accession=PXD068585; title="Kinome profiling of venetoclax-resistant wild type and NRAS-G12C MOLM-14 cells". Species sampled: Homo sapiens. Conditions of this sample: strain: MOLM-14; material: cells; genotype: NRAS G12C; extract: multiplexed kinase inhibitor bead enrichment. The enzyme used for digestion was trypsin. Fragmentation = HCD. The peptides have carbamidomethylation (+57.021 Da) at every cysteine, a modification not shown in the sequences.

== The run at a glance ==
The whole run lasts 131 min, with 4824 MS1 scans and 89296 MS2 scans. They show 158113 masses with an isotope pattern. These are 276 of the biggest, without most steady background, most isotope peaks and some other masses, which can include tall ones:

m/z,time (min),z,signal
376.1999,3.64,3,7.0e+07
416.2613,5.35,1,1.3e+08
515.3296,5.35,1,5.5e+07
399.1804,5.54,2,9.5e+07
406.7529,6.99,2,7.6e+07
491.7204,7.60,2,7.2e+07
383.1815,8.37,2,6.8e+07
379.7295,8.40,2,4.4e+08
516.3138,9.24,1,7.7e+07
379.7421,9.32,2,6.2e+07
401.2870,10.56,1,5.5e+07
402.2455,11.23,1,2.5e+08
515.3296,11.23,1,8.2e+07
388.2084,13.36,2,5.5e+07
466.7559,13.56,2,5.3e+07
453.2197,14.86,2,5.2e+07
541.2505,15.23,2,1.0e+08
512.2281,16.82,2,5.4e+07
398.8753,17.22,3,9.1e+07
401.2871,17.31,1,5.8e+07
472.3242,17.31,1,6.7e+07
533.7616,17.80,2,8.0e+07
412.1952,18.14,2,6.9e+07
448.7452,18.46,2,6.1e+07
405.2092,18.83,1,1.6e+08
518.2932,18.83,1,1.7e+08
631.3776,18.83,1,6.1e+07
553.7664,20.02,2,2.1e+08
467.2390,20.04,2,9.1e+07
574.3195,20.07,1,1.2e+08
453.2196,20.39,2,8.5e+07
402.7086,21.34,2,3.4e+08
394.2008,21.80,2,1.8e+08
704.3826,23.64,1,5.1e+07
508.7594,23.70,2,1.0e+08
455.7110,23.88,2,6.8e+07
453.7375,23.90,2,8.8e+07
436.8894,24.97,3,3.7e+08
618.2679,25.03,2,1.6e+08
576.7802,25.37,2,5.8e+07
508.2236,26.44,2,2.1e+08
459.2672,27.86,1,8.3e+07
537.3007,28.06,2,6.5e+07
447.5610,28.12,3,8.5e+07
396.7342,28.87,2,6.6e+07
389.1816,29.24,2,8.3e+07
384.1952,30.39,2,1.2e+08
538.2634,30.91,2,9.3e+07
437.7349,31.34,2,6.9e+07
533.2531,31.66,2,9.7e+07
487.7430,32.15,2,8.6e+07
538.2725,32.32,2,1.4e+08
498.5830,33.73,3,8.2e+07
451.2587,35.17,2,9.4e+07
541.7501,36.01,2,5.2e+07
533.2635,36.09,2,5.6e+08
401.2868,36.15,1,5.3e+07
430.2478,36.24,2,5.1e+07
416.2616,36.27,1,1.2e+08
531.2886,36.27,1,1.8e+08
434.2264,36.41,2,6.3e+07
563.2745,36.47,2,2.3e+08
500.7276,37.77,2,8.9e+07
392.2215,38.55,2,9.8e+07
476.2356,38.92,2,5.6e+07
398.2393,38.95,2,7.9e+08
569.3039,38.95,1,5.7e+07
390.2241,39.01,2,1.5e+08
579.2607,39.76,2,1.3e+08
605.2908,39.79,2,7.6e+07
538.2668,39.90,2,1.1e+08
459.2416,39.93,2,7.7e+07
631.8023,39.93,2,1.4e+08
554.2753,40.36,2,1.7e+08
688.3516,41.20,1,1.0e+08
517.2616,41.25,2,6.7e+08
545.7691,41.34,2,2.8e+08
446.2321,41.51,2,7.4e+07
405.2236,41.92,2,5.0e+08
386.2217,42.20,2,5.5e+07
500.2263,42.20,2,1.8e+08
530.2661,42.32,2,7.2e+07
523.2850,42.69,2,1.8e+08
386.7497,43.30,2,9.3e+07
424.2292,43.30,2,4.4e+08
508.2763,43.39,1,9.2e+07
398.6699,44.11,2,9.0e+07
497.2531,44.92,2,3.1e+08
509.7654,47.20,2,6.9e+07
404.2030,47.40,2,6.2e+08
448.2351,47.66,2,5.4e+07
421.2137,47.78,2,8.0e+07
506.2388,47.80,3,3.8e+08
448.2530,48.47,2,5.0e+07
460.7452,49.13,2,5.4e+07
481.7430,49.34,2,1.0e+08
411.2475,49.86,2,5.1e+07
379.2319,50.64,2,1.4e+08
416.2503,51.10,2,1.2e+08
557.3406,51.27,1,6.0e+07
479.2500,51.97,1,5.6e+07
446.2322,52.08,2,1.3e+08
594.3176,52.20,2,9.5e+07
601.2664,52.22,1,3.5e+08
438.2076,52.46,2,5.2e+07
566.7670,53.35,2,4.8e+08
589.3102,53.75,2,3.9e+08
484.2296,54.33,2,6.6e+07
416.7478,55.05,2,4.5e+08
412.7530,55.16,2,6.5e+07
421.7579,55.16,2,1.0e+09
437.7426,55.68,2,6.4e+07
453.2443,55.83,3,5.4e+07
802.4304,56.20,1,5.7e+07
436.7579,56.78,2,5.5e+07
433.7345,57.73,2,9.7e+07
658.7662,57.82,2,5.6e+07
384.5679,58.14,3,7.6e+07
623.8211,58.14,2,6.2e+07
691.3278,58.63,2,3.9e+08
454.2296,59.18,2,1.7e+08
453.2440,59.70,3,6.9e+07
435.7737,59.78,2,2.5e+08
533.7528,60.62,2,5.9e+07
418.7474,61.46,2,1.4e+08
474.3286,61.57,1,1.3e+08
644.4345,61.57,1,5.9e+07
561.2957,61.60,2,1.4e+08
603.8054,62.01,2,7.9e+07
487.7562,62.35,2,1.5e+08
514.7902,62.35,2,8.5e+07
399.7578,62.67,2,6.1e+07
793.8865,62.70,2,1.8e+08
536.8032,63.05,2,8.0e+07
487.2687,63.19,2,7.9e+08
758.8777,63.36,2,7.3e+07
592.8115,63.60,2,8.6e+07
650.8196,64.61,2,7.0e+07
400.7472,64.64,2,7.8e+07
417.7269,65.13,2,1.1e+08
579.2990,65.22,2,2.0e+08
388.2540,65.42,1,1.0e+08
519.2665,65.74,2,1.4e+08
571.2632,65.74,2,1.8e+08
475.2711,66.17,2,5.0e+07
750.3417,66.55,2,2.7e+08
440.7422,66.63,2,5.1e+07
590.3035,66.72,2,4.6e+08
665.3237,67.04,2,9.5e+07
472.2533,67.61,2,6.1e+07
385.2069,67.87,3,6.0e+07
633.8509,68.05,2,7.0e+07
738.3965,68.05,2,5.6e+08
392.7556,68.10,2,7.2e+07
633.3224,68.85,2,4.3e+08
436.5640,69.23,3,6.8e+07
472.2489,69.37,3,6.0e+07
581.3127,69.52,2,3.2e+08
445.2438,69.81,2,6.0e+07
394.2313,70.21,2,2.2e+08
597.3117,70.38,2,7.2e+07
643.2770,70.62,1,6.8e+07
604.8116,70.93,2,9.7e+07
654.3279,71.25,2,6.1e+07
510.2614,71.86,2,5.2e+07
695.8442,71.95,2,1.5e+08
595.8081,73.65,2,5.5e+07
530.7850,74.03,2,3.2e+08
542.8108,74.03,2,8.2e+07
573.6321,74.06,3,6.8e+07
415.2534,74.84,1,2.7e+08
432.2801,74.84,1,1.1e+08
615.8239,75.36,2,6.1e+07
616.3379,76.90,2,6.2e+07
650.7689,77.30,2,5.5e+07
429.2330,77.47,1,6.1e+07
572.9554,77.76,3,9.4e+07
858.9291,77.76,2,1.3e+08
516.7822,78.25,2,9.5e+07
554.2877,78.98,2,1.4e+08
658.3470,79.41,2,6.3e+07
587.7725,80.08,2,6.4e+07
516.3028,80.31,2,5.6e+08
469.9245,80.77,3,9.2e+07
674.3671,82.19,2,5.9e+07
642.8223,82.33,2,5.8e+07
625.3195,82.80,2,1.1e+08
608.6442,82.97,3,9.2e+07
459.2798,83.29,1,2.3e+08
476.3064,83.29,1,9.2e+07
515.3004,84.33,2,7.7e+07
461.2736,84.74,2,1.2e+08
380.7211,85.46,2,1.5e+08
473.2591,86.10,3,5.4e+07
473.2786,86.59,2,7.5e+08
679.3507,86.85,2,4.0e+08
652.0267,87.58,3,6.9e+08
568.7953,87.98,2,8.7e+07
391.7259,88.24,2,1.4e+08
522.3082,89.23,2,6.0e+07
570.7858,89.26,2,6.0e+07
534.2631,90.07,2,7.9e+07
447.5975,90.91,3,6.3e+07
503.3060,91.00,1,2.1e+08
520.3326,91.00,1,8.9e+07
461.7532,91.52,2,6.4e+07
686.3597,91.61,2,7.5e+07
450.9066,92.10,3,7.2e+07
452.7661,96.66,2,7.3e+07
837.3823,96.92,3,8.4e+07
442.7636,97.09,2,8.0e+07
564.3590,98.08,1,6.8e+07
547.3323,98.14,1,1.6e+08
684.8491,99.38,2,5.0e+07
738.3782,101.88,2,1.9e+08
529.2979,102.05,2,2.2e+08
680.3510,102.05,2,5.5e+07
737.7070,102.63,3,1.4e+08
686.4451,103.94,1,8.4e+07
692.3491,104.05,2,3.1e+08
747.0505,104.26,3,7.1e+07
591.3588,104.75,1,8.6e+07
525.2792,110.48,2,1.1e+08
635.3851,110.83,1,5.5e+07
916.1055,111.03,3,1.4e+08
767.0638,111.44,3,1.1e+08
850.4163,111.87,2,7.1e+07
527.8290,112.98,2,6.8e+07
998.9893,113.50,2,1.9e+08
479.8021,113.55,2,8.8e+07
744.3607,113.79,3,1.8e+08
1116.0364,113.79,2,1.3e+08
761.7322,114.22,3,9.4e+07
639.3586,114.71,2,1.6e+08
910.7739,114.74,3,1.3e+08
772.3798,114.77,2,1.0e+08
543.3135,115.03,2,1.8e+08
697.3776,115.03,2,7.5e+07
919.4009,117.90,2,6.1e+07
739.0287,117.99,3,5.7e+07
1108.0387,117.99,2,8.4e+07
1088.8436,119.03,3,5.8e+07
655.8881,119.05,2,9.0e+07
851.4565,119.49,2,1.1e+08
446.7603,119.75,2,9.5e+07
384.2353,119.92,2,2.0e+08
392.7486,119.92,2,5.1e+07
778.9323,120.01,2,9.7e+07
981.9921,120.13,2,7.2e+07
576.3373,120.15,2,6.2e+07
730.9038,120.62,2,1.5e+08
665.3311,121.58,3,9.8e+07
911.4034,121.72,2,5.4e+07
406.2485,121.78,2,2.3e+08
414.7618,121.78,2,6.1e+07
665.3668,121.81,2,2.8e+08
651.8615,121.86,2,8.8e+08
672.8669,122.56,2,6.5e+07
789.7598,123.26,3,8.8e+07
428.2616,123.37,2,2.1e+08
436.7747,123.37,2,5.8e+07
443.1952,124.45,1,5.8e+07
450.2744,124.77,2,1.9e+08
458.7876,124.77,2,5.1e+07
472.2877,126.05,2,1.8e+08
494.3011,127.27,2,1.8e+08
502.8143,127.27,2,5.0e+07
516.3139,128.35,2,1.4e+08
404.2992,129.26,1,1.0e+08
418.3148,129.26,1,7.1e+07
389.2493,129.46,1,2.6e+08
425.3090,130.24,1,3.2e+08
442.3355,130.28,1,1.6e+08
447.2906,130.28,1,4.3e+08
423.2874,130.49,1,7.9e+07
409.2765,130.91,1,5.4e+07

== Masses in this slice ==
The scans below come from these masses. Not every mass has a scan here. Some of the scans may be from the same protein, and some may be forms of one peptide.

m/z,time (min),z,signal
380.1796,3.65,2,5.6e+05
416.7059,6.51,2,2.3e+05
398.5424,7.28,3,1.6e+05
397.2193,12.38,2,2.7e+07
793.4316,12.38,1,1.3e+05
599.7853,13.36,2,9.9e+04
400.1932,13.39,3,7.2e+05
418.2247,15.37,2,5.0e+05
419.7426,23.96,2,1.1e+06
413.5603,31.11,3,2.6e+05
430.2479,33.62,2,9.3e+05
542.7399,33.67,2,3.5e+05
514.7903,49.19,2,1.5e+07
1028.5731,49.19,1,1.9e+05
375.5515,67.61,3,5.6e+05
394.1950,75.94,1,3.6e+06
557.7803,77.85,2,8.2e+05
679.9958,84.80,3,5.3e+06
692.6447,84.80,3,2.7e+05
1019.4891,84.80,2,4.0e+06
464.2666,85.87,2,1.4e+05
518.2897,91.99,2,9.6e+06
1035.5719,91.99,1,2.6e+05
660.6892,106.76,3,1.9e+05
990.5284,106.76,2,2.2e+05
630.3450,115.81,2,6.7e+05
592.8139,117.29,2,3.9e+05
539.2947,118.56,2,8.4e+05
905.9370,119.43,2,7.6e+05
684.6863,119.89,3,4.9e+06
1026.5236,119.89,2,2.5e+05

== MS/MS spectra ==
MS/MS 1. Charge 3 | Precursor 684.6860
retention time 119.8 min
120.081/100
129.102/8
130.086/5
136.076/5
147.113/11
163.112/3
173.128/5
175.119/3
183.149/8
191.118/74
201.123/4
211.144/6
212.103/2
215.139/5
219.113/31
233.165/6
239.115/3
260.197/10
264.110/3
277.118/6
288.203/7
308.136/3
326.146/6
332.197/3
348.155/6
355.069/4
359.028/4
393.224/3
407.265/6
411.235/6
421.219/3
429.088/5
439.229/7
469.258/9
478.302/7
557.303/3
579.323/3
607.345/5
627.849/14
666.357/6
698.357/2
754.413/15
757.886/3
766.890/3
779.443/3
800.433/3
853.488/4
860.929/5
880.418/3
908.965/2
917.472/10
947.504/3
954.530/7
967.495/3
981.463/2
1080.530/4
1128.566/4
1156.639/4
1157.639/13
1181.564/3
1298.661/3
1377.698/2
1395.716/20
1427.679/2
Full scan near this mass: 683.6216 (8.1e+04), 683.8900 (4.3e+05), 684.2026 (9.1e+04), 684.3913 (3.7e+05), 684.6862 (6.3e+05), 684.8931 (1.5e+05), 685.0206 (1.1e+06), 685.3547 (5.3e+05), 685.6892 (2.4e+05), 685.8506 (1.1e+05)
Peptide: AFLSTHPNTETVFEAFLK
Probability: 0.99
Source protein: EKC/KEOPS complex subunit TP53RK (TP53RK, Q96S44)
Fragment matches: 120.081 [F immonium], 191.118 [a2], 219.113 [b2], 1395.716 [y12], 754.413 [y6], 147.113 [y1], 260.197 [y2], 917.472 [y16++], 469.258 [y8-NH3++], 129.102 [y1-H2O], 439.229 [internal LSTH], 954.530 [y8], 478.302 [y4], 348.155 [internal FEA], 277.118 [internal FE], 326.146 [internal STH], 407.265 [y3], 607.345 [y5], 173.128 [internal LS-CO], 860.929 [y15++], 130.086 [y1-NH3], 853.488 [y7], 201.123 [internal LS], 239.115 [internal TH], 308.136 [internal STH-H2O], 332.197 [b3], 757.886 [y13-H2O++], 766.890 [y13++], 1181.564 [b11-H2O], 908.965 [y16-NH3++], 212.103 [internal PN], 1377.698 [y12-H2O], 698.357 [y12++]

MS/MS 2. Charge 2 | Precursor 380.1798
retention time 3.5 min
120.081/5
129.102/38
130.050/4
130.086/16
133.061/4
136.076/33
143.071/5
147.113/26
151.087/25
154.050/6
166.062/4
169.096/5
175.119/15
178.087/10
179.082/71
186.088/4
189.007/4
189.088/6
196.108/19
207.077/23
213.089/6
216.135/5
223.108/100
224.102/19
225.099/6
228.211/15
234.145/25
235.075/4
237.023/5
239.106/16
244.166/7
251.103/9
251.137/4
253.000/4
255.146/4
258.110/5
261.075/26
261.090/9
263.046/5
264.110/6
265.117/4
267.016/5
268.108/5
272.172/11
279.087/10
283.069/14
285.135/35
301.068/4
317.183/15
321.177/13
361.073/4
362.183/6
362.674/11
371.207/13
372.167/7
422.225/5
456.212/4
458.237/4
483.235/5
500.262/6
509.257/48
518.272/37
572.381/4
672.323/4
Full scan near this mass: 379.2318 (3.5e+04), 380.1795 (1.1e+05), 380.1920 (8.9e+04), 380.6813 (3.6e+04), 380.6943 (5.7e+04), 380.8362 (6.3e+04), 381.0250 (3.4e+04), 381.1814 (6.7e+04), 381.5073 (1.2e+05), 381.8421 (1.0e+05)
Peptide: SYSTSSK
Probability: 0.99
Source protein: EKC/KEOPS complex subunit TP53RK (TP53RK, Q96S44)
Fragment matches: 223.108 [a2], 509.257 [y5], 129.102 [y1-H2O], 136.076 [Y immonium], 147.113 [y1], 234.145 [y2], 130.086 [y1-NH3], 321.177 [y3], 251.103 [b2], 216.135 [y2-H2O], 422.225 [y4], 672.323 [y6]

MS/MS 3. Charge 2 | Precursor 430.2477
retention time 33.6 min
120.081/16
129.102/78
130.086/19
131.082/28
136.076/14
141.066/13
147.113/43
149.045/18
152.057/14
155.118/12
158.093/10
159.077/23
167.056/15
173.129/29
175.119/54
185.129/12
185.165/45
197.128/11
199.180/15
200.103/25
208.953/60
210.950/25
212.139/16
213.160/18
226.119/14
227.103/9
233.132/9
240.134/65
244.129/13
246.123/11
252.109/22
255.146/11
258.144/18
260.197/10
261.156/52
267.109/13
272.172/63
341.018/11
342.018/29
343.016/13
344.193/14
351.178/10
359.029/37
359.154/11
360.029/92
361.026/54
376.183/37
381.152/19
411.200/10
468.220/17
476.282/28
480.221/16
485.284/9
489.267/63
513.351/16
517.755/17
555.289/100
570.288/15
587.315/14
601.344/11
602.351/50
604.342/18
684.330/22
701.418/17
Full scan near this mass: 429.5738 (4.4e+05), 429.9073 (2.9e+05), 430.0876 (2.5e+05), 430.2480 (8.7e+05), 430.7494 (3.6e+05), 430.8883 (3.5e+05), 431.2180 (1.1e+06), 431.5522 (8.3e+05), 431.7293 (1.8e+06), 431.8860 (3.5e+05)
Peptide: GTVIIDNK
Probability: 0.99
Source protein: Serine/threonine-protein kinase 16 (STK16, O75716)
Fragment matches: 129.102 [y1-H2O], 240.134 [b3-H2O], 489.267 [y4], 261.156 [y2], 602.351 [y5], 147.113 [y1], 376.183 [y3], 131.082 [a2], 159.077 [b2], 130.086 [y1-NH3], 258.144 [b3], 701.418 [y6], 141.066 [b2-H2O], 244.129 [y2-NH3], 359.154 [y3-NH3]
Probably co-isolated: KTNPEIQSTLR (3+), giving 175.119 [y1], 344.193 [b3], 476.282 [y4], 570.288 [b5], 604.342 [y5]

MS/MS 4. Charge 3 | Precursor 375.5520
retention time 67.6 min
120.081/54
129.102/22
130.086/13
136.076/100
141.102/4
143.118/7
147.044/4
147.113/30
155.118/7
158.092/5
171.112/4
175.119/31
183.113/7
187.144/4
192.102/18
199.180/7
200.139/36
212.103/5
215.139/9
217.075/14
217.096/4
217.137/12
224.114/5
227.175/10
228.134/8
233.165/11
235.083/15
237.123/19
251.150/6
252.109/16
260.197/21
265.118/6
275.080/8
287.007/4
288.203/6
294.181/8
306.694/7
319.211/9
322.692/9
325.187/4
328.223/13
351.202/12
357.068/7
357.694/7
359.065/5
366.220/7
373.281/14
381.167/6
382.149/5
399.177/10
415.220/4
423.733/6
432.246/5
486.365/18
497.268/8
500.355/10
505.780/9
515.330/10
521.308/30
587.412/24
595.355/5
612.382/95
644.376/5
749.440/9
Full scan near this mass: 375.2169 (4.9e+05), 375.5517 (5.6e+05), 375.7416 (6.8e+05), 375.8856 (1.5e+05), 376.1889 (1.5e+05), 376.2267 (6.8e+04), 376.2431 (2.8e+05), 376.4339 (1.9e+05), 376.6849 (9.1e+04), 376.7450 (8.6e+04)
Peptide: LFNHPNILR with an M+1 precursor
Probability: 0.99
Source protein: Serine/threonine-protein kinase 16 (STK16, O75716)
Fragment matches: 612.382 [y5], 120.081 [F immonium], 175.119 [y1], 233.165 [a2], 399.177 [internal FNH], 515.330 [y4], 749.440 [y6], 505.780 [y8++], 497.268 [y8-NH3++], 306.694 [y5++], 423.733 [y7-NH3++], 288.203 [y2], 432.246 [y7++], 158.092 [y1-NH3], 595.355 [y5-NH3], 325.187 [internal PNI]

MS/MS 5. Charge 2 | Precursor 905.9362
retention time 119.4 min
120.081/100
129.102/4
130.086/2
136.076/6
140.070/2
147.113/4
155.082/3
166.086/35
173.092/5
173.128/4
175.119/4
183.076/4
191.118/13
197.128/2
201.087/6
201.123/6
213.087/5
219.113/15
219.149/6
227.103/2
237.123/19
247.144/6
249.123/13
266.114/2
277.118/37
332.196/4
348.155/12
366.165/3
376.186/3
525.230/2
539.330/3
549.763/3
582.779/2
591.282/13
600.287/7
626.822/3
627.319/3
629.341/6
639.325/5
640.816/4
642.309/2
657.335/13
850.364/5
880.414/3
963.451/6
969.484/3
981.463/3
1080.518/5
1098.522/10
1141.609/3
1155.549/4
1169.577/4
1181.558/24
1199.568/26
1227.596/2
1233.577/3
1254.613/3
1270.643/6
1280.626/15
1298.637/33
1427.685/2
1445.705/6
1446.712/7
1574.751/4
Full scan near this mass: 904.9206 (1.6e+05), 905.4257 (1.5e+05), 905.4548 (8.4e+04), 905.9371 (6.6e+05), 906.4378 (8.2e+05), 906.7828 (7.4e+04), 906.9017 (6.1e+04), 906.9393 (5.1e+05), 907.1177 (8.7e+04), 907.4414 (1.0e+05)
Against scan 1, the neutral mass is about 241.18 Da lighter. Shared peaks include scan 1's b2 and b3. Shifted by that mass: scan 1's y3 to 166.086 (y1 here), y4 to 237.123 (y2 here), y5 to 366.165 (y3 here).
Peptide: AFLSTHPNTETVFEAF
Probability: 0.99
Source protein: EKC/KEOPS complex subunit TP53RK (TP53RK, Q96S44)
Fragment matches: 120.081 [F immonium], 277.118 [internal FE], 166.086 [y1], 1298.637 [b12], 1199.568 [b11], 1181.558 [b11-H2O], 237.123 [y2], 219.113 [b2], 1280.626 [b12-H2O], 249.123 [internal FE-CO], 191.118 [a2], 657.335 [b6], 591.282 [b11-H2O++], 348.155 [y3-H2O], 1098.522 [b10], 600.287 [b11++], 1446.712 [b13 M+1], 1445.705 [b13], 219.149 [internal VF-CO], 629.341 [a6], 247.144 [internal VF], 201.087 [internal EA], 201.123 [internal LS], 1270.643 [a12], 173.092 [internal EA-CO], 1080.518 [b10-H2O], 639.325 [b6-H2O], 640.816 [b12-H2O++], 1574.751 [b14], 183.076 [internal EA-H2O], 173.128 [internal LS-CO], 332.196 [b3], 376.186 [internal VFE], 969.484 [b9], 366.165 [y3], 549.763 [b10++], 642.309 [internal PNTETV], 1427.685 [b13-H2O]

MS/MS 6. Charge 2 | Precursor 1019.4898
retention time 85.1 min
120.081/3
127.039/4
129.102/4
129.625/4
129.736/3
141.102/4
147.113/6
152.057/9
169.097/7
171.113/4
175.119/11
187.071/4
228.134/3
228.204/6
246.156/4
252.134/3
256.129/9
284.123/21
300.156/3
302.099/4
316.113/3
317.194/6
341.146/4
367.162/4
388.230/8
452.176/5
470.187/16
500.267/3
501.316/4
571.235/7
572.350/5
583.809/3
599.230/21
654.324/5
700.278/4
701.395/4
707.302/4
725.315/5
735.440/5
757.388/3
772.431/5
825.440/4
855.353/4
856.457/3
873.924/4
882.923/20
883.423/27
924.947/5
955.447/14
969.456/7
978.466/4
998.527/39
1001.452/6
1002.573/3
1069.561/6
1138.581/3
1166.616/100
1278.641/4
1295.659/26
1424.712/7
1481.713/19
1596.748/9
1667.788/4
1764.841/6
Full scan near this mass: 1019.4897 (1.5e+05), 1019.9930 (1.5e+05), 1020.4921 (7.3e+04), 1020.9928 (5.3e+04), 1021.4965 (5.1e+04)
Peptide: ATTPADGEEPAPEAEALAAAR
Probability: 0.99
Source protein: EKC/KEOPS complex subunit TP53RK (TP53RK, Q96S44)
Fragment matches: 1166.616 [y12], 998.527 [y10], 883.423 [y18++ M+1], 1295.659 [y13], 284.123 [internal PAD], 599.230 [internal PADGEE], 882.923 [y18++], 1481.713 [y15], 470.187 [internal PADGE], 175.119 [y1], 256.129 [b3-H2O], 1596.748 [y16], 388.230 [y4], 169.097 [internal PA], 1424.712 [y14], 1764.841 [y18], 1069.561 [y11], 317.194 [y3], 725.315 [b8-H2O], 772.431 [y8], 572.350 [y6], 501.316 [y5], 141.102 [internal PA-CO], 246.156 [y2], 341.146 [internal PADG], 873.924 [y18-H2O++], 302.099 [internal DGE], 187.071 [internal AD], 701.395 [y7], 1278.641 [y13-NH3], 1667.788 [y17], 583.809 [y12++], 300.156 [internal TTP], 316.113 [internal GEE]

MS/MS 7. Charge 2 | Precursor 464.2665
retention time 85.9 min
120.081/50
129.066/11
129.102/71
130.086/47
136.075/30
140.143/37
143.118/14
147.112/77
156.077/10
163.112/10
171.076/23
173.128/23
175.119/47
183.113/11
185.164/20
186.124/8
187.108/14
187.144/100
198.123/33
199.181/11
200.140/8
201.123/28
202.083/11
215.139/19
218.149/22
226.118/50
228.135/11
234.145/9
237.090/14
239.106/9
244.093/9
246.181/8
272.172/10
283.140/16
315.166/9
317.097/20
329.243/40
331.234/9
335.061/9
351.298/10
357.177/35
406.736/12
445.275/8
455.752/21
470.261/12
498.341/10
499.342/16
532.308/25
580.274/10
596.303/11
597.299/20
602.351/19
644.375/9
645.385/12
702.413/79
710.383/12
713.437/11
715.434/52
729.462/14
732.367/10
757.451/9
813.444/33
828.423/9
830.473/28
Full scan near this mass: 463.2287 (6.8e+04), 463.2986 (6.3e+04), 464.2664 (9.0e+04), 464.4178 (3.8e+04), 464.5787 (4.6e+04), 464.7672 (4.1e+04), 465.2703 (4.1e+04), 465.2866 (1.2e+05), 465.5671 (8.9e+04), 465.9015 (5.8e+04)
Peptide: PQGLSNLAK
Probability: 0.99
Source protein: EKC/KEOPS complex subunit TP53RK (TP53RK, Q96S44)
Fragment matches: 702.413 [y7], 147.112 [y1], 129.102 [y1-H2O], 226.118 [b2], 130.086 [y1-NH3], 198.123 [a2], 813.444 [y8-NH3], 830.473 [y8], 201.123 [y2-NH3], 532.308 [y5], 218.149 [y2], 455.752 [parent-NH3++], 597.299 [b6], 283.140 [b3], 406.736 [y8-H2O++], 710.383 [b7], 645.385 [y6], 580.274 [b6-NH3], 315.166 [internal LSN], 331.234 [y3], 200.140 [y2-H2O], 445.275 [y4]

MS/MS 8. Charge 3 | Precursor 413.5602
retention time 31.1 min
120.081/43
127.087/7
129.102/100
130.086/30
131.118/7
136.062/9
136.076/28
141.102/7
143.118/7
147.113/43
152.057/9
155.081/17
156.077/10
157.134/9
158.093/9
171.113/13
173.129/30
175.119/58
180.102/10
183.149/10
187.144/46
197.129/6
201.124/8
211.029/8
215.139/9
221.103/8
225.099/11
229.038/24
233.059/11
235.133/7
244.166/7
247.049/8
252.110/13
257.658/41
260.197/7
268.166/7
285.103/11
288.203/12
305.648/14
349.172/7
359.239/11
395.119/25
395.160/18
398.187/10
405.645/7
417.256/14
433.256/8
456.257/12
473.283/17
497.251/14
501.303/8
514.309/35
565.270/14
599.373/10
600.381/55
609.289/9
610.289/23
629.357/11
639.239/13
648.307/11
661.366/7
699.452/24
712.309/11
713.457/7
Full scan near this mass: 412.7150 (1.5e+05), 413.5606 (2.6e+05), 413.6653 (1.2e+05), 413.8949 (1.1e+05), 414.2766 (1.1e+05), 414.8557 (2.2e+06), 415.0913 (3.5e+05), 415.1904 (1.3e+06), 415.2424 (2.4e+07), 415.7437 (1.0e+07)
Peptide: HM(+15.99)LVLDPNKR
Probability: 0.99
Source protein: Serine/threonine-protein kinase SIK3 (SIK3, Q9Y2K2)
Fragment matches: 175.119 [y1], 257.658 [y4++], 514.309 [y4], 497.251 [b4], 417.256 [y3], 285.103 [b2], 398.187 [b3], 158.093 [y1-NH3], 433.256 [b4-CH4SO], 221.103 [b2-CH4SO], 661.366 [b6-CH4SO]

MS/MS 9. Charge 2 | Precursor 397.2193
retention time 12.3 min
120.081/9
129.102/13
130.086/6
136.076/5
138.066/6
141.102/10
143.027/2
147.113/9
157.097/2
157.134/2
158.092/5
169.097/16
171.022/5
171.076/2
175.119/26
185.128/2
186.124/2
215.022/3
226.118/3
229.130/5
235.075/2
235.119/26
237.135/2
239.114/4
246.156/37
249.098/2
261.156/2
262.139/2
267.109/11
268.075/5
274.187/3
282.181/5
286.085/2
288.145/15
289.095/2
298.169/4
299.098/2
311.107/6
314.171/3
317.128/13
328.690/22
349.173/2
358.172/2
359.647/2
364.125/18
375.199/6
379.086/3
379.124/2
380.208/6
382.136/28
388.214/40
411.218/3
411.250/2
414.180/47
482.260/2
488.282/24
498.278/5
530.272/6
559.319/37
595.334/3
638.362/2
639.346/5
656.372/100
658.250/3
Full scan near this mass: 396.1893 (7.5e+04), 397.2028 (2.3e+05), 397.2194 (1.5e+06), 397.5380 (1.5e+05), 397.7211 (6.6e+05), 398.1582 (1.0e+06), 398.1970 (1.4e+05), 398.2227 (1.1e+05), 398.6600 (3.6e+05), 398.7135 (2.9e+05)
Peptide: HPALEAR
Probability: 0.99
Source protein: EKC/KEOPS complex subunit TP53RK (TP53RK, Q96S44)
Fragment matches: 656.372 [y6], 388.214 [parent-H2O++], 559.319 [y5], 246.156 [y2], 175.119 [y1], 235.119 [b2], 488.282 [y4], 328.690 [y6++], 169.097 [internal PA], 288.145 [b3-H2O], 141.102 [internal PA-CO], 530.272 [b5-H2O], 375.199 [y3], 158.092 [y1-NH3], 639.346 [y6-NH3], 229.130 [y2-NH3], 282.181 [internal PAL], 314.171 [internal ALE], 482.260 [internal PALEA], 185.128 [internal AL], 358.172 [y3-NH3], 638.362 [y6-H2O], 157.134 [internal AL-CO]

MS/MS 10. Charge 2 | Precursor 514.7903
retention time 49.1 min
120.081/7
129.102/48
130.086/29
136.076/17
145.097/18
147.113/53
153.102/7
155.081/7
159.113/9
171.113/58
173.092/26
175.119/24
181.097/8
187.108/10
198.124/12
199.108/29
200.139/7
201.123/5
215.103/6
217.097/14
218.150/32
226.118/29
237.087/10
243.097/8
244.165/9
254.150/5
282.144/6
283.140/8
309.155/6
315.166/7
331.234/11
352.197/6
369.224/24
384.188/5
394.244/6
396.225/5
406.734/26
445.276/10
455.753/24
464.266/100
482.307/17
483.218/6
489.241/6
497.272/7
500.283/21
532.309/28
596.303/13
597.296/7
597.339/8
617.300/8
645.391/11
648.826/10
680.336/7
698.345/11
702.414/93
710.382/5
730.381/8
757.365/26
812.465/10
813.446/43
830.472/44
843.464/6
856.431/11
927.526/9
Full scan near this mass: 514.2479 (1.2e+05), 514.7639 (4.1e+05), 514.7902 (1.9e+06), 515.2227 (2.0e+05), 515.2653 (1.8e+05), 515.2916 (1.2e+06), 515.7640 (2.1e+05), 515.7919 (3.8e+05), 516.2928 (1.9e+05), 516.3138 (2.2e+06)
Against scan 7, the neutral mass is about 101.05 Da heavier. Shared peaks include scan 7's y1, y2, y3, y4, y5, y6, y7 and y8. Shifted by that mass: that scan's b3 to 384.188 (b4 here), b6 to 698.345 (b7 here).
Peptide: TPQGLSNLAK
Probability: 0.99
Source protein: EKC/KEOPS complex subunit TP53RK (TP53RK, Q96S44)
Fragment matches: 464.266 [y9++], 702.414 [y7], 171.113 [a2], 147.113 [y1], 129.102 [y1-H2O], 830.472 [y8], 813.446 [y8-NH3], 218.150 [y2], 130.086 [y1-NH3], 199.108 [b2], 226.118 [internal PQ], 532.309 [y5], 406.734 [y8-H2O++], 455.753 [y9-NH3++], 198.124 [internal PQ-CO], 645.391 [y6], 331.234 [y3], 698.345 [b7], 812.465 [y8-H2O], 445.276 [y4], 927.526 [y9], 181.097 [b2-H2O], 283.140 [internal PQG], 597.296 [internal PQGLSN], 315.166 [internal LSN], 200.139 [y2-H2O], 680.336 [b7-H2O], 497.272 [b5], 309.155 [b3-H2O], 201.123 [y2-NH3], 396.225 [internal PQGL], 384.188 [b4]
Probably co-isolated: TAVCDIPPR (2+), giving 173.092 [b2], 175.119 [y1], 369.224 [y3], 482.307 [y4], 597.339 [y5], 757.365 [y6], 856.431 [y7]

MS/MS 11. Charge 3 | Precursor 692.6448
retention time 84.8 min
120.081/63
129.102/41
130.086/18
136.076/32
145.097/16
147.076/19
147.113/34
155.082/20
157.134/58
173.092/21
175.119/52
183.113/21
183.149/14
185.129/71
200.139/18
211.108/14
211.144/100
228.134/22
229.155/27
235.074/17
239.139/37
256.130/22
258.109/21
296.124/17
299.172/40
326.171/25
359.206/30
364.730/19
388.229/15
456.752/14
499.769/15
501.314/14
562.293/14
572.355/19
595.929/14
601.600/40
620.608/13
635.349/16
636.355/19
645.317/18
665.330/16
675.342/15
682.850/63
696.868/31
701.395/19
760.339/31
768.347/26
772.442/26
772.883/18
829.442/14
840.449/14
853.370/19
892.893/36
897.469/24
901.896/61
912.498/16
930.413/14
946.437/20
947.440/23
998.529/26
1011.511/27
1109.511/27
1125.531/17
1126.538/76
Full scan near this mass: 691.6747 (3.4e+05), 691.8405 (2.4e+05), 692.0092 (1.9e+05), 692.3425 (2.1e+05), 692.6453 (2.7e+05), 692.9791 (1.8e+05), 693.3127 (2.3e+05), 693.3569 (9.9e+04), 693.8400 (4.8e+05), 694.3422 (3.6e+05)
Compared with scan 6, the neutral mass is about 37.95 Da heavier. The peaks in common include that scan's y1, y4, y5, y6, y7 and y10. Moved by the same mass, divided by the ion's charge: that scan's y18++ to 901.896.
Peptide: ATTPADGEEPAPEAEALAAAR, carrying a calcium ion in place of two protons (+37.947 Da) at an undetermined site
Probability: 0.90
Source protein: EKC/KEOPS complex subunit TP53RK (TP53RK, Q96S44)
Fragment matches: 901.896 [y18++], 175.119 [y1], 601.600 [y18+++], 892.893 [y18-H2O++], 760.339 [y15++], 998.529 [y10], 256.130 [b3-H2O], 173.092 [b2], 155.082 [b2-H2O], 572.355 [y6], 701.395 [y7], 853.370 [y17++], 145.097 [a2], 499.769 [y10++], 388.229 [y4], 501.314 [y5]

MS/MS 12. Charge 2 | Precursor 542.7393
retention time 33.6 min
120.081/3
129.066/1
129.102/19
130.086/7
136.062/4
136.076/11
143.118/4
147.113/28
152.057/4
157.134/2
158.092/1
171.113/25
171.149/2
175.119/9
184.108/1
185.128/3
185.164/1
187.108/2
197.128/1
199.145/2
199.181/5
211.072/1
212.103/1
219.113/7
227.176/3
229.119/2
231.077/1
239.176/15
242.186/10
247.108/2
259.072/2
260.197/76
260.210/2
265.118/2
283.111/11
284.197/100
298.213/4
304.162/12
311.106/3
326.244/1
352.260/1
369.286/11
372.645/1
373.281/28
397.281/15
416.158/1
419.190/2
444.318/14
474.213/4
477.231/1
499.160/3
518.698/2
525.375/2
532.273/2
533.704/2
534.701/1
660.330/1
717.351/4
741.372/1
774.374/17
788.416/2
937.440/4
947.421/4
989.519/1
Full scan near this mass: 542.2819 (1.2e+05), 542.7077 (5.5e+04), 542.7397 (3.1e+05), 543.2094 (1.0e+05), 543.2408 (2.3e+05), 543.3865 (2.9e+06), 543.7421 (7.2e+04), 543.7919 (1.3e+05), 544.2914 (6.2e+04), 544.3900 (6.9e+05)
Peptide: M(+15.99)YGGQIDER
Probability: 0.90
Source protein: Serine/threonine-protein kinase SIK3 (SIK3, Q9Y2K2)
Fragment matches: 774.374 [y7], 304.162 [y2], 283.111 [a2], 136.076 [Y immonium], 175.119 [y1], 937.440 [y8], 717.351 [y6], 311.106 [b2], 419.190 [y3], 247.108 [b2-CH4SO], 532.273 [y4], 158.092 [y1-NH3], 660.330 [y5]

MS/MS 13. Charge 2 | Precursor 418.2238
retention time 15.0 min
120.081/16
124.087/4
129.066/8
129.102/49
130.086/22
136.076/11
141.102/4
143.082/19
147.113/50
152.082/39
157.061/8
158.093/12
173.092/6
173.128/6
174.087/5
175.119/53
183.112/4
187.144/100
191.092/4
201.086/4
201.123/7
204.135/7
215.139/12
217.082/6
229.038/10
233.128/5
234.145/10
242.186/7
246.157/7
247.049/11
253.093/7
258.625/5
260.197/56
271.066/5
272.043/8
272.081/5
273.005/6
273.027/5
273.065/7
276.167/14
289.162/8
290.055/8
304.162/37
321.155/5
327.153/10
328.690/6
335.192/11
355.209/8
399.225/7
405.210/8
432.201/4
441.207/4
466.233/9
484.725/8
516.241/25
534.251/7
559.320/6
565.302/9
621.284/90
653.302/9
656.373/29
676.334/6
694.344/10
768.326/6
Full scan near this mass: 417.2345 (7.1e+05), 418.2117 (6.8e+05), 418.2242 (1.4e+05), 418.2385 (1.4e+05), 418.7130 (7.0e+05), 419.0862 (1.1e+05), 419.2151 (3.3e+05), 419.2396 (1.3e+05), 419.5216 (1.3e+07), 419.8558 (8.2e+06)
Peptide: (+42.01)-HPALEAR
Probability: 0.40
Source protein: EKC/KEOPS complex subunit TP53RK (TP53RK, Q96S44), if the peptide is right
Fragment matches: 175.119 [y1], 152.082 [a1], 656.373 [y6], 158.093 [y1-NH3], 246.157 [y2], 559.320 [y5], 328.690 [y6++]

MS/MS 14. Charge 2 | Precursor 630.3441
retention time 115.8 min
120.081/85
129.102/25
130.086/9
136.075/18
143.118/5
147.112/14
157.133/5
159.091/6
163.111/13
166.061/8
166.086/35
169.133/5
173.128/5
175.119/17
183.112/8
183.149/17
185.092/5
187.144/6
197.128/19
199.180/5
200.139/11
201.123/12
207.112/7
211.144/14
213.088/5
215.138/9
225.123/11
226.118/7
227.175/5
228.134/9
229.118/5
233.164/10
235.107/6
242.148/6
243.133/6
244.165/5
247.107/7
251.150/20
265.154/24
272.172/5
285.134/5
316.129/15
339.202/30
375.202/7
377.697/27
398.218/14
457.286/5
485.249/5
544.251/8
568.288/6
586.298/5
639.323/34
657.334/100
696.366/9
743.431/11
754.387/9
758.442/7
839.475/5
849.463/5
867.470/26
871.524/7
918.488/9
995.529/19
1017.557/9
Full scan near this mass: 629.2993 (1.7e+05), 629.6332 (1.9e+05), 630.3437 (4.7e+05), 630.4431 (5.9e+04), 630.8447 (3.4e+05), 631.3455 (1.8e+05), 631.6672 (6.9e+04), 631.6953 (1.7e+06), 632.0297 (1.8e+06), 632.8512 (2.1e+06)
Peptide: IHFSTAPIQVF
Probability: 0.99
Source protein: Neurabin-2 (PPP1R9B, Q96SB3)
Fragment matches: 657.334 [b6], 120.081 [F immonium], 166.086 [y1], 639.323 [b6-H2O], 339.202 [internal PIQ], 377.697 [b7++], 867.470 [b8], 265.154 [y2], 251.150 [b2], 995.529 [b9], 183.149 [internal PI-CO], 398.218 [b3], 211.144 [internal PI], 200.139 [internal QV-CO], 228.134 [internal QV], 754.387 [b7], 207.112 [internal FS-CO], 375.202 [y3-H2O], 235.107 [internal FS], 568.288 [b5-H2O], 242.148 [internal IQ], 586.298 [b5], 849.463 [b8-H2O], 485.249 [b4], 285.134 [internal HF], 839.475 [a8]

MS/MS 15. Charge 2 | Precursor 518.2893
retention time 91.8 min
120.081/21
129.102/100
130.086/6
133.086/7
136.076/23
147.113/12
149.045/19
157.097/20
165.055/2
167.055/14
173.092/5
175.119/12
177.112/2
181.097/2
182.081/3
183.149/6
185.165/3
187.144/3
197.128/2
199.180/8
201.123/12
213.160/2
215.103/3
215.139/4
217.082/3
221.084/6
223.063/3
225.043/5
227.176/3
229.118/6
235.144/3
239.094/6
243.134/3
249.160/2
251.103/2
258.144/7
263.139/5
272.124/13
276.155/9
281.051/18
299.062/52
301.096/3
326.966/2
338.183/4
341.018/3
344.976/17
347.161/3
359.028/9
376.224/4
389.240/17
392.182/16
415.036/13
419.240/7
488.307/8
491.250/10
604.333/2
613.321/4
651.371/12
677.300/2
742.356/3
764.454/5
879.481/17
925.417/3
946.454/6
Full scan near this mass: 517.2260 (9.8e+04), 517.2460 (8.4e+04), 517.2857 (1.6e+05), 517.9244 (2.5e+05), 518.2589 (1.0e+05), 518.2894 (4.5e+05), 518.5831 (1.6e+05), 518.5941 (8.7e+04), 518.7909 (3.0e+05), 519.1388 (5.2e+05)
Peptide: GVDLYVLEK
Probability: 0.99
Source protein: EKC/KEOPS complex subunit TP53RK (TP53RK, Q96S44)
Fragment matches: 129.102 [a2], 136.076 [Y immonium], 157.097 [b2], 389.240 [y3], 879.481 [y7], 392.182 [internal DLY], 272.124 [b3], 147.113 [y1], 201.123 [internal DL-CO], 651.371 [y5], 491.250 [internal VDLY], 276.155 [y2], 488.307 [y4], 258.144 [y2-H2O], 229.118 [internal DL], 130.086 [y1-NH3], 764.454 [y6], 263.139 [internal YV], 215.139 [internal LE-CO], 376.224 [internal LYV], 243.134 [internal LE], 235.144 [internal YV-CO], 215.103 [internal VD], 185.165 [internal VL-CO], 213.160 [internal VL]

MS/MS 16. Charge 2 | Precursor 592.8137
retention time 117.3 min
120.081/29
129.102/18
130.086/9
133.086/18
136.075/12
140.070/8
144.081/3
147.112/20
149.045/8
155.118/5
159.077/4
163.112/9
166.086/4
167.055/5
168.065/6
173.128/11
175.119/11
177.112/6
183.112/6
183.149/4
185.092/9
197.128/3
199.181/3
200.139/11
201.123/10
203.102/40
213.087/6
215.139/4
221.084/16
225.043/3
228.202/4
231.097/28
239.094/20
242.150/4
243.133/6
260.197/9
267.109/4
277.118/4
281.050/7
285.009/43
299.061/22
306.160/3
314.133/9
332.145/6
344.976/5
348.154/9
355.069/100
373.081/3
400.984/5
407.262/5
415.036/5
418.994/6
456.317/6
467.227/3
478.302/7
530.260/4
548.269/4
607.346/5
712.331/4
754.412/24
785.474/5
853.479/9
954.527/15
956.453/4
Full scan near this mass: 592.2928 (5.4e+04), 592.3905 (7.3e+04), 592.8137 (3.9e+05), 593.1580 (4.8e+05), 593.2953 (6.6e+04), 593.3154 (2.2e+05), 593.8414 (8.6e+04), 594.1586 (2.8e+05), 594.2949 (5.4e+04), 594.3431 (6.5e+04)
Relative to scan 1, this peptide measures about 867.42 Da lighter. The peaks in common include scan 1's y1, y2, y3, y4, y5, y6, y7 and y8.
Peptide: TETVFEAFLK
Probability: 0.99
Source protein: EKC/KEOPS complex subunit TP53RK (TP53RK, Q96S44)
Fragment matches: 203.102 [a2], 120.081 [F immonium], 231.097 [b2], 754.412 [y6], 147.112 [y1], 129.102 [y1-H2O], 954.527 [y8], 348.154 [internal FEA], 260.197 [y2], 130.086 [y1-NH3], 853.479 [y7], 314.133 [b3-H2O], 478.302 [y4], 332.145 [b3], 213.087 [b2-H2O], 407.262 [y3], 607.346 [y5]

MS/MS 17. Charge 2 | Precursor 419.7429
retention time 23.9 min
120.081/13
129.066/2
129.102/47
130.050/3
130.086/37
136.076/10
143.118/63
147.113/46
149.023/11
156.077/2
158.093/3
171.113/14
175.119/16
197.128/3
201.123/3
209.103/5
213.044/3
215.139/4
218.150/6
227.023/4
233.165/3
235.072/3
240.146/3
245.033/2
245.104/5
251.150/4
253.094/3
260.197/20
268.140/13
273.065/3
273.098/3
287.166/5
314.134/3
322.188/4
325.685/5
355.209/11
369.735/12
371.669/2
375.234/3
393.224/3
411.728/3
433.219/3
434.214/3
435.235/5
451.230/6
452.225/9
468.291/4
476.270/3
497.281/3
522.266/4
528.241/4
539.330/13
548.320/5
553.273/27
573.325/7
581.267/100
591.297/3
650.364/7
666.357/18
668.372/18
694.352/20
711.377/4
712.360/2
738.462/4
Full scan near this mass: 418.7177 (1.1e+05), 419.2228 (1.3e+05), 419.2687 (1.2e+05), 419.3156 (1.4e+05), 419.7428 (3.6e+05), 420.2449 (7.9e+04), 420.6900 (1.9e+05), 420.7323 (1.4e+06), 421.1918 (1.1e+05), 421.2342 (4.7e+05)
Peptide: GLEAIHAK
Probability: 0.99
Source protein: Serine/threonine-protein kinase 16 (STK16, O75716)
Fragment matches: 143.118 [a2], 129.102 [y1-H2O], 147.113 [y1], 130.086 [y1-NH3], 668.372 [y6], 171.113 [b2], 539.330 [y5], 355.209 [y3], 650.364 [y6-H2O], 451.230 [internal EAIH], 218.150 [y2], 325.685 [y6-H2O++], 322.188 [internal AIH], 468.291 [y4], 201.123 [y2-NH3], 393.224 [internal AIHA]

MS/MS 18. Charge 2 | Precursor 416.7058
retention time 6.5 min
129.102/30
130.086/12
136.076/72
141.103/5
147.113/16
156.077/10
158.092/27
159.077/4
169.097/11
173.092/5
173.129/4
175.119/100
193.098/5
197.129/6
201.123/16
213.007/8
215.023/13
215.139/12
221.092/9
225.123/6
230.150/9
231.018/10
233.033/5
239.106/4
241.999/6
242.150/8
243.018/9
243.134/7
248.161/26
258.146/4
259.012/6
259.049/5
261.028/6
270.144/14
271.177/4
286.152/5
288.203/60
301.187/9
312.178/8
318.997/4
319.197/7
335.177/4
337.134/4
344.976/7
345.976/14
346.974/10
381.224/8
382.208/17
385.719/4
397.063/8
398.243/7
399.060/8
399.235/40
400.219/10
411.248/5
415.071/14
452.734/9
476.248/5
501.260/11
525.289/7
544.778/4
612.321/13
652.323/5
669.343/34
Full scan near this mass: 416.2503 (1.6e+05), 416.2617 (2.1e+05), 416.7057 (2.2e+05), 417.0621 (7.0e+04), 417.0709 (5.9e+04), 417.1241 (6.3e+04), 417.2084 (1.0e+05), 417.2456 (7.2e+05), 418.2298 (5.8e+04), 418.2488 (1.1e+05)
Peptide: YGSNVHR
Probability: 0.99
Source protein: Neurabin-2 (PPP1R9B, Q96SB3)
Fragment matches: 175.119 [y1], 136.076 [Y immonium], 669.343 [y6], 158.092 [y1-NH3], 612.321 [y5], 221.092 [b2], 312.178 [y2], 525.289 [y4], 652.323 [y6-NH3], 411.248 [y3], 193.098 [a2], 335.177 [y6++]

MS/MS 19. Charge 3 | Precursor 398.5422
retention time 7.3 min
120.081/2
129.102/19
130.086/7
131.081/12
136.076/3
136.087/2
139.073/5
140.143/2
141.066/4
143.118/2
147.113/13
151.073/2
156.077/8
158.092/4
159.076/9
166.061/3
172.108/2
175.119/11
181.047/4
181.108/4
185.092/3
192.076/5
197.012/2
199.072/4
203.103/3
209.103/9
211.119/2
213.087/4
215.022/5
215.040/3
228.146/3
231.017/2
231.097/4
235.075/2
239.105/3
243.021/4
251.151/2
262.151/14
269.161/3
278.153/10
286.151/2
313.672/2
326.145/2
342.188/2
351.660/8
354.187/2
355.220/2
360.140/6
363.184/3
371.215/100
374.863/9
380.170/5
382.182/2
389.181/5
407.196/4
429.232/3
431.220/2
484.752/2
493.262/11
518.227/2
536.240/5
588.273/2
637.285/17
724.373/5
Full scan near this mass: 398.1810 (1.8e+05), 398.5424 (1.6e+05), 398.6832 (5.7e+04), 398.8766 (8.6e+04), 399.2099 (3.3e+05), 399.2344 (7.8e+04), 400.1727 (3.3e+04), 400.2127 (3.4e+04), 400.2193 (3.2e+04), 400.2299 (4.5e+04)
Peptide: AHQLRPNDSR
Probability: 0.90
Source protein: Cell division cycle protein 23 homolog (CDC23, Q9UJX2)
Fragment matches: 262.151 [y2], 493.262 [y8++], 175.119 [y1], 374.863 [y9+++], 209.103 [b2], 181.108 [a2], 158.092 [y1-NH3], 429.232 [y7++], 588.273 [y5], 484.752 [y8-NH3++]

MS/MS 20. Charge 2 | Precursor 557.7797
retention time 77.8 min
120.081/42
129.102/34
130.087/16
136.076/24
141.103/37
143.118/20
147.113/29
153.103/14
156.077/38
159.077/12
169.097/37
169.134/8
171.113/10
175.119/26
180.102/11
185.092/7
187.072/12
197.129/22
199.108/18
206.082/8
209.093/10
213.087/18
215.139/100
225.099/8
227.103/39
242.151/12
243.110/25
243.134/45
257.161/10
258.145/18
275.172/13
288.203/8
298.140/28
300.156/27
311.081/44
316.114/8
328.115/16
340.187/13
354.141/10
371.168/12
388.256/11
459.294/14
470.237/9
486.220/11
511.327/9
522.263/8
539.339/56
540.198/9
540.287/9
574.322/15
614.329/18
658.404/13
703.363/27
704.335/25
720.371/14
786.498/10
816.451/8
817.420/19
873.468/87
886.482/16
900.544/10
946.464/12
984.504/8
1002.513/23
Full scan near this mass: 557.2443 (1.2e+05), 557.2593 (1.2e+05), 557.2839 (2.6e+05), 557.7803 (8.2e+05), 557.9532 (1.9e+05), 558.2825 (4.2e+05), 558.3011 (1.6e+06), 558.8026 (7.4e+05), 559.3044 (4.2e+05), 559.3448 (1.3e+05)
Peptide: APELFSVQSH
Probability: 0.99
Source protein: Serine/threonine-protein kinase 16 (STK16, O75716)
Fragment matches: 120.081 [F immonium], 156.077 [y1], 169.097 [b2], 141.103 [a2], 298.140 [b3], 704.335 [y6], 243.110 [y2], 817.420 [y7], 340.187 [internal PEL], 371.168 [y3], 946.464 [y8], 354.141 [y3-NH3], 540.287 [b5-H2O], 470.237 [y4], 522.263 [y9++], 225.099 [y2-H2O]

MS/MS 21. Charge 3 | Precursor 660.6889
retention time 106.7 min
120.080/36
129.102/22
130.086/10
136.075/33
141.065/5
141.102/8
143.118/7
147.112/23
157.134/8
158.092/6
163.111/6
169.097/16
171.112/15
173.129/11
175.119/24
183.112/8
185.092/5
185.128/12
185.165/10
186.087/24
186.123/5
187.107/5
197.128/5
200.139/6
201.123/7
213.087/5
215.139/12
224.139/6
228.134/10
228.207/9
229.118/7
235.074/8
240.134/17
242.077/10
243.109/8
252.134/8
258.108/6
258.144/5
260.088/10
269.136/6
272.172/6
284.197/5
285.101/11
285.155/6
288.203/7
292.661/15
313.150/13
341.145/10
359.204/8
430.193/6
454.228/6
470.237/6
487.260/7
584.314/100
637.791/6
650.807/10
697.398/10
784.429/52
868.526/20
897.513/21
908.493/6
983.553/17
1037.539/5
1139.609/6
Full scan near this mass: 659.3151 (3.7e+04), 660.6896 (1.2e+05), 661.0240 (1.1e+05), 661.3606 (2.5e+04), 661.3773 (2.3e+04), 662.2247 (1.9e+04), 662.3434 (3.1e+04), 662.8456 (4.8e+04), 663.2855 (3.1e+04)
Peptide: GDSVALAVQNQLSIPQSPR
Probability: 0.99
Source protein: Serine/threonine-protein kinase 16 (STK16, O75716)
Fragment matches: 584.314 [y5], 784.429 [y7], 175.119 [y1], 897.513 [y8], 240.134 [internal SVA-H2O], 292.661 [y5++], 313.150 [internal PQS], 260.088 [b3], 242.077 [b3-H2O], 341.145 [b4-H2O], 697.398 [y6], 359.204 [y3], 487.260 [y4], 158.092 [y1-NH3], 272.172 [y2], 430.193 [b5], 1139.609 [y10], 470.237 [y4-NH3], 284.197 [internal VAL], 258.144 [internal SVA]

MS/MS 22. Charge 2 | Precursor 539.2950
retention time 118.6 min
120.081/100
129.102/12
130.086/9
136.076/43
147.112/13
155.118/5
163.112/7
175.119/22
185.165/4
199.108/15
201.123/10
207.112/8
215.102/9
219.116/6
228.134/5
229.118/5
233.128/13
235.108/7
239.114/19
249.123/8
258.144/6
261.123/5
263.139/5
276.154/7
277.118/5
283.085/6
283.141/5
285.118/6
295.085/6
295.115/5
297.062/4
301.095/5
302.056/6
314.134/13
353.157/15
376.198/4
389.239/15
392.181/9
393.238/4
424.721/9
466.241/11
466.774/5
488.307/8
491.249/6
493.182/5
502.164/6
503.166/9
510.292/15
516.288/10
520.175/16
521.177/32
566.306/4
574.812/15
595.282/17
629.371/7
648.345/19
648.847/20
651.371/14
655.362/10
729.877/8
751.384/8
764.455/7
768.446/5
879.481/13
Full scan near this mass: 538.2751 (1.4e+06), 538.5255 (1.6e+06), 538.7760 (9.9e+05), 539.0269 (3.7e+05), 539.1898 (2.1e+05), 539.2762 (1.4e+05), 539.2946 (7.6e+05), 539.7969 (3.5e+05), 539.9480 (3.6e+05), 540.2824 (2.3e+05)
Relative to scan 15, the neutral mass is about 42.01 Da heavier. Shared peaks include that scan's y1, y2, y3, y4, y5, y6 and y7. Shifted by that mass: scan 15's b2 to 199.108, b3 to 314.134.
Peptide: (+42.01)-GVDLYVLEK
Probability: 0.85
Source protein: EKC/KEOPS complex subunit TP53RK (TP53RK, Q96S44)
Fragment matches: 136.076 [Y immonium], 389.239 [y3], 199.108 [b2], 651.371 [y5], 314.134 [b3], 147.112 [y1], 879.481 [y7], 129.102 [y1-H2O], 392.181 [internal DLY], 130.086 [y1-NH3], 488.307 [y4], 276.154 [y2], 764.455 [y6], 258.144 [y2-H2O], 491.249 [internal VDLY]

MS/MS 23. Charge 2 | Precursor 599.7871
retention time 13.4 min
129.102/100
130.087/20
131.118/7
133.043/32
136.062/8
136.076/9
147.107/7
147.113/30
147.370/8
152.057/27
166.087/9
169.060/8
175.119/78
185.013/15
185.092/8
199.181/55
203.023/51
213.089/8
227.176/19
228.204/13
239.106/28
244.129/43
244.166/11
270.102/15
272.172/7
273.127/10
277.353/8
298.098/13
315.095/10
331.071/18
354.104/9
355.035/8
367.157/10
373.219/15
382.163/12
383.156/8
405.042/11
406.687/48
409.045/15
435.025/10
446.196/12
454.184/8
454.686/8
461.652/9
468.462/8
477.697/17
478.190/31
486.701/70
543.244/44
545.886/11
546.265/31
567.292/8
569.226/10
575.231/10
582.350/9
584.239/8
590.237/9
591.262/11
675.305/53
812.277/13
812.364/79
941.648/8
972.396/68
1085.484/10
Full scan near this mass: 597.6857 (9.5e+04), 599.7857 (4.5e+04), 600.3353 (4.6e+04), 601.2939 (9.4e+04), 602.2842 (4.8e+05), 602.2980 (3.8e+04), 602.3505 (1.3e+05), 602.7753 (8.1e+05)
Peptide: ILCHEQQDR
Probability: 0.99
Source protein: Serine/threonine-protein kinase 16 (STK16, O75716)
Fragment matches: 812.364 [y6], 175.119 [y1], 486.701 [y7++], 972.396 [y7], 199.181 [a2], 675.305 [y5], 406.687 [y6++], 543.244 [y8++], 133.043 [C(cam) immonium], 546.265 [y4], 478.190 [y7-NH3++], 227.176 [b2], 477.697 [y7-H2O++], 270.102 [internal CH-CO], 298.098 [internal CH], 1085.484 [y8]

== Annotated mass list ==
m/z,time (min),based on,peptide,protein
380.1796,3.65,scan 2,SYSTSSK,TP53RK
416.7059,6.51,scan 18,YGSNVHR,PPP1R9B
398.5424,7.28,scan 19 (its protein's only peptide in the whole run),AHQLRPNDSR,CDC23 (rests on one peptide)
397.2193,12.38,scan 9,HPALEAR,TP53RK
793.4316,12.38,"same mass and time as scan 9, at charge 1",HPALEAR,TP53RK
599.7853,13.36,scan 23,ILCHEQQDR,STK16
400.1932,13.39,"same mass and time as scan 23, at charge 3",ILCHEQQDR,STK16
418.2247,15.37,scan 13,(+42.01)-HPALEAR (only a guess),"TP53RK, if the peptide is right"
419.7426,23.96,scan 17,GLEAIHAK,STK16
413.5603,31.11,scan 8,HM(+15.99)LVLDPNKR,SIK3
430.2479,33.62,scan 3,GTVIIDNK,STK16
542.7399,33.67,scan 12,M(+15.99)YGGQIDER,SIK3
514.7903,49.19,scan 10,TPQGLSNLAK,TP53RK
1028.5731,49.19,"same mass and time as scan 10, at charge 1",TPQGLSNLAK,TP53RK
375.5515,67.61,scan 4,LFNHPNILR with an M+1 precursor,STK16
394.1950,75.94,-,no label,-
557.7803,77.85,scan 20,APELFSVQSH,STK16
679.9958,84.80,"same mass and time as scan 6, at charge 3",ATTPADGEEPAPEAEALAAAR,TP53RK
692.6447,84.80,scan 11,"ATTPADGEEPAPEAEALAAAR, carrying a calcium ion in place of two protons (+37.947 Da) at an undetermined site",TP53RK
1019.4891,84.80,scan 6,ATTPADGEEPAPEAEALAAAR,TP53RK
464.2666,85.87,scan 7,PQGLSNLAK,TP53RK
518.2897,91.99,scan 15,GVDLYVLEK,TP53RK
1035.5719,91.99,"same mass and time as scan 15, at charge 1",GVDLYVLEK,TP53RK
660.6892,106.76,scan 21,GDSVALAVQNQLSIPQSPR,STK16
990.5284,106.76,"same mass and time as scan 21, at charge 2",GDSVALAVQNQLSIPQSPR,STK16
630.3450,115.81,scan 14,IHFSTAPIQVF,PPP1R9B
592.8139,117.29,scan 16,TETVFEAFLK,TP53RK
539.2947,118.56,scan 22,(+42.01)-GVDLYVLEK,TP53RK
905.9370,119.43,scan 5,AFLSTHPNTETVFEAF,TP53RK
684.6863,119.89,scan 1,AFLSTHPNTETVFEAFLK,TP53RK
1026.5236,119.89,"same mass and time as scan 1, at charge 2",AFLSTHPNTETVFEAFLK,TP53RK

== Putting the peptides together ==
- Scans 1, 2, 5, 6, 7, 9, 10, 11, 15, 16 and 22: 9 peptides of EKC/KEOPS complex subunit TP53RK (TP53RK, Q96S44). These scans cover residues 6-26, 69-75, 135-144 and 197-230 of its 253 residues. Scan 13 may belong here too.
- Scans 3, 4, 17, 20, 21 and 23: 6 peptides of Serine/threonine-protein kinase 16 (STK16, O75716). These scans cover residues 11-18, 51-59, 71-79, 135-142, 200-209 and 242-260 of its 305 residues.
- Scans 8 and 12: 2 peptides of Serine/threonine-protein kinase SIK3 (SIK3, Q9Y2K2). These scans cover residues 296-305 and 661-669 of its 1321 residues.
- Scans 14 and 18: 2 peptides of Neurabin-2 (PPP1R9B, Q96SB3). These scans cover residues 50-56 and 449-459 of its 817 residues.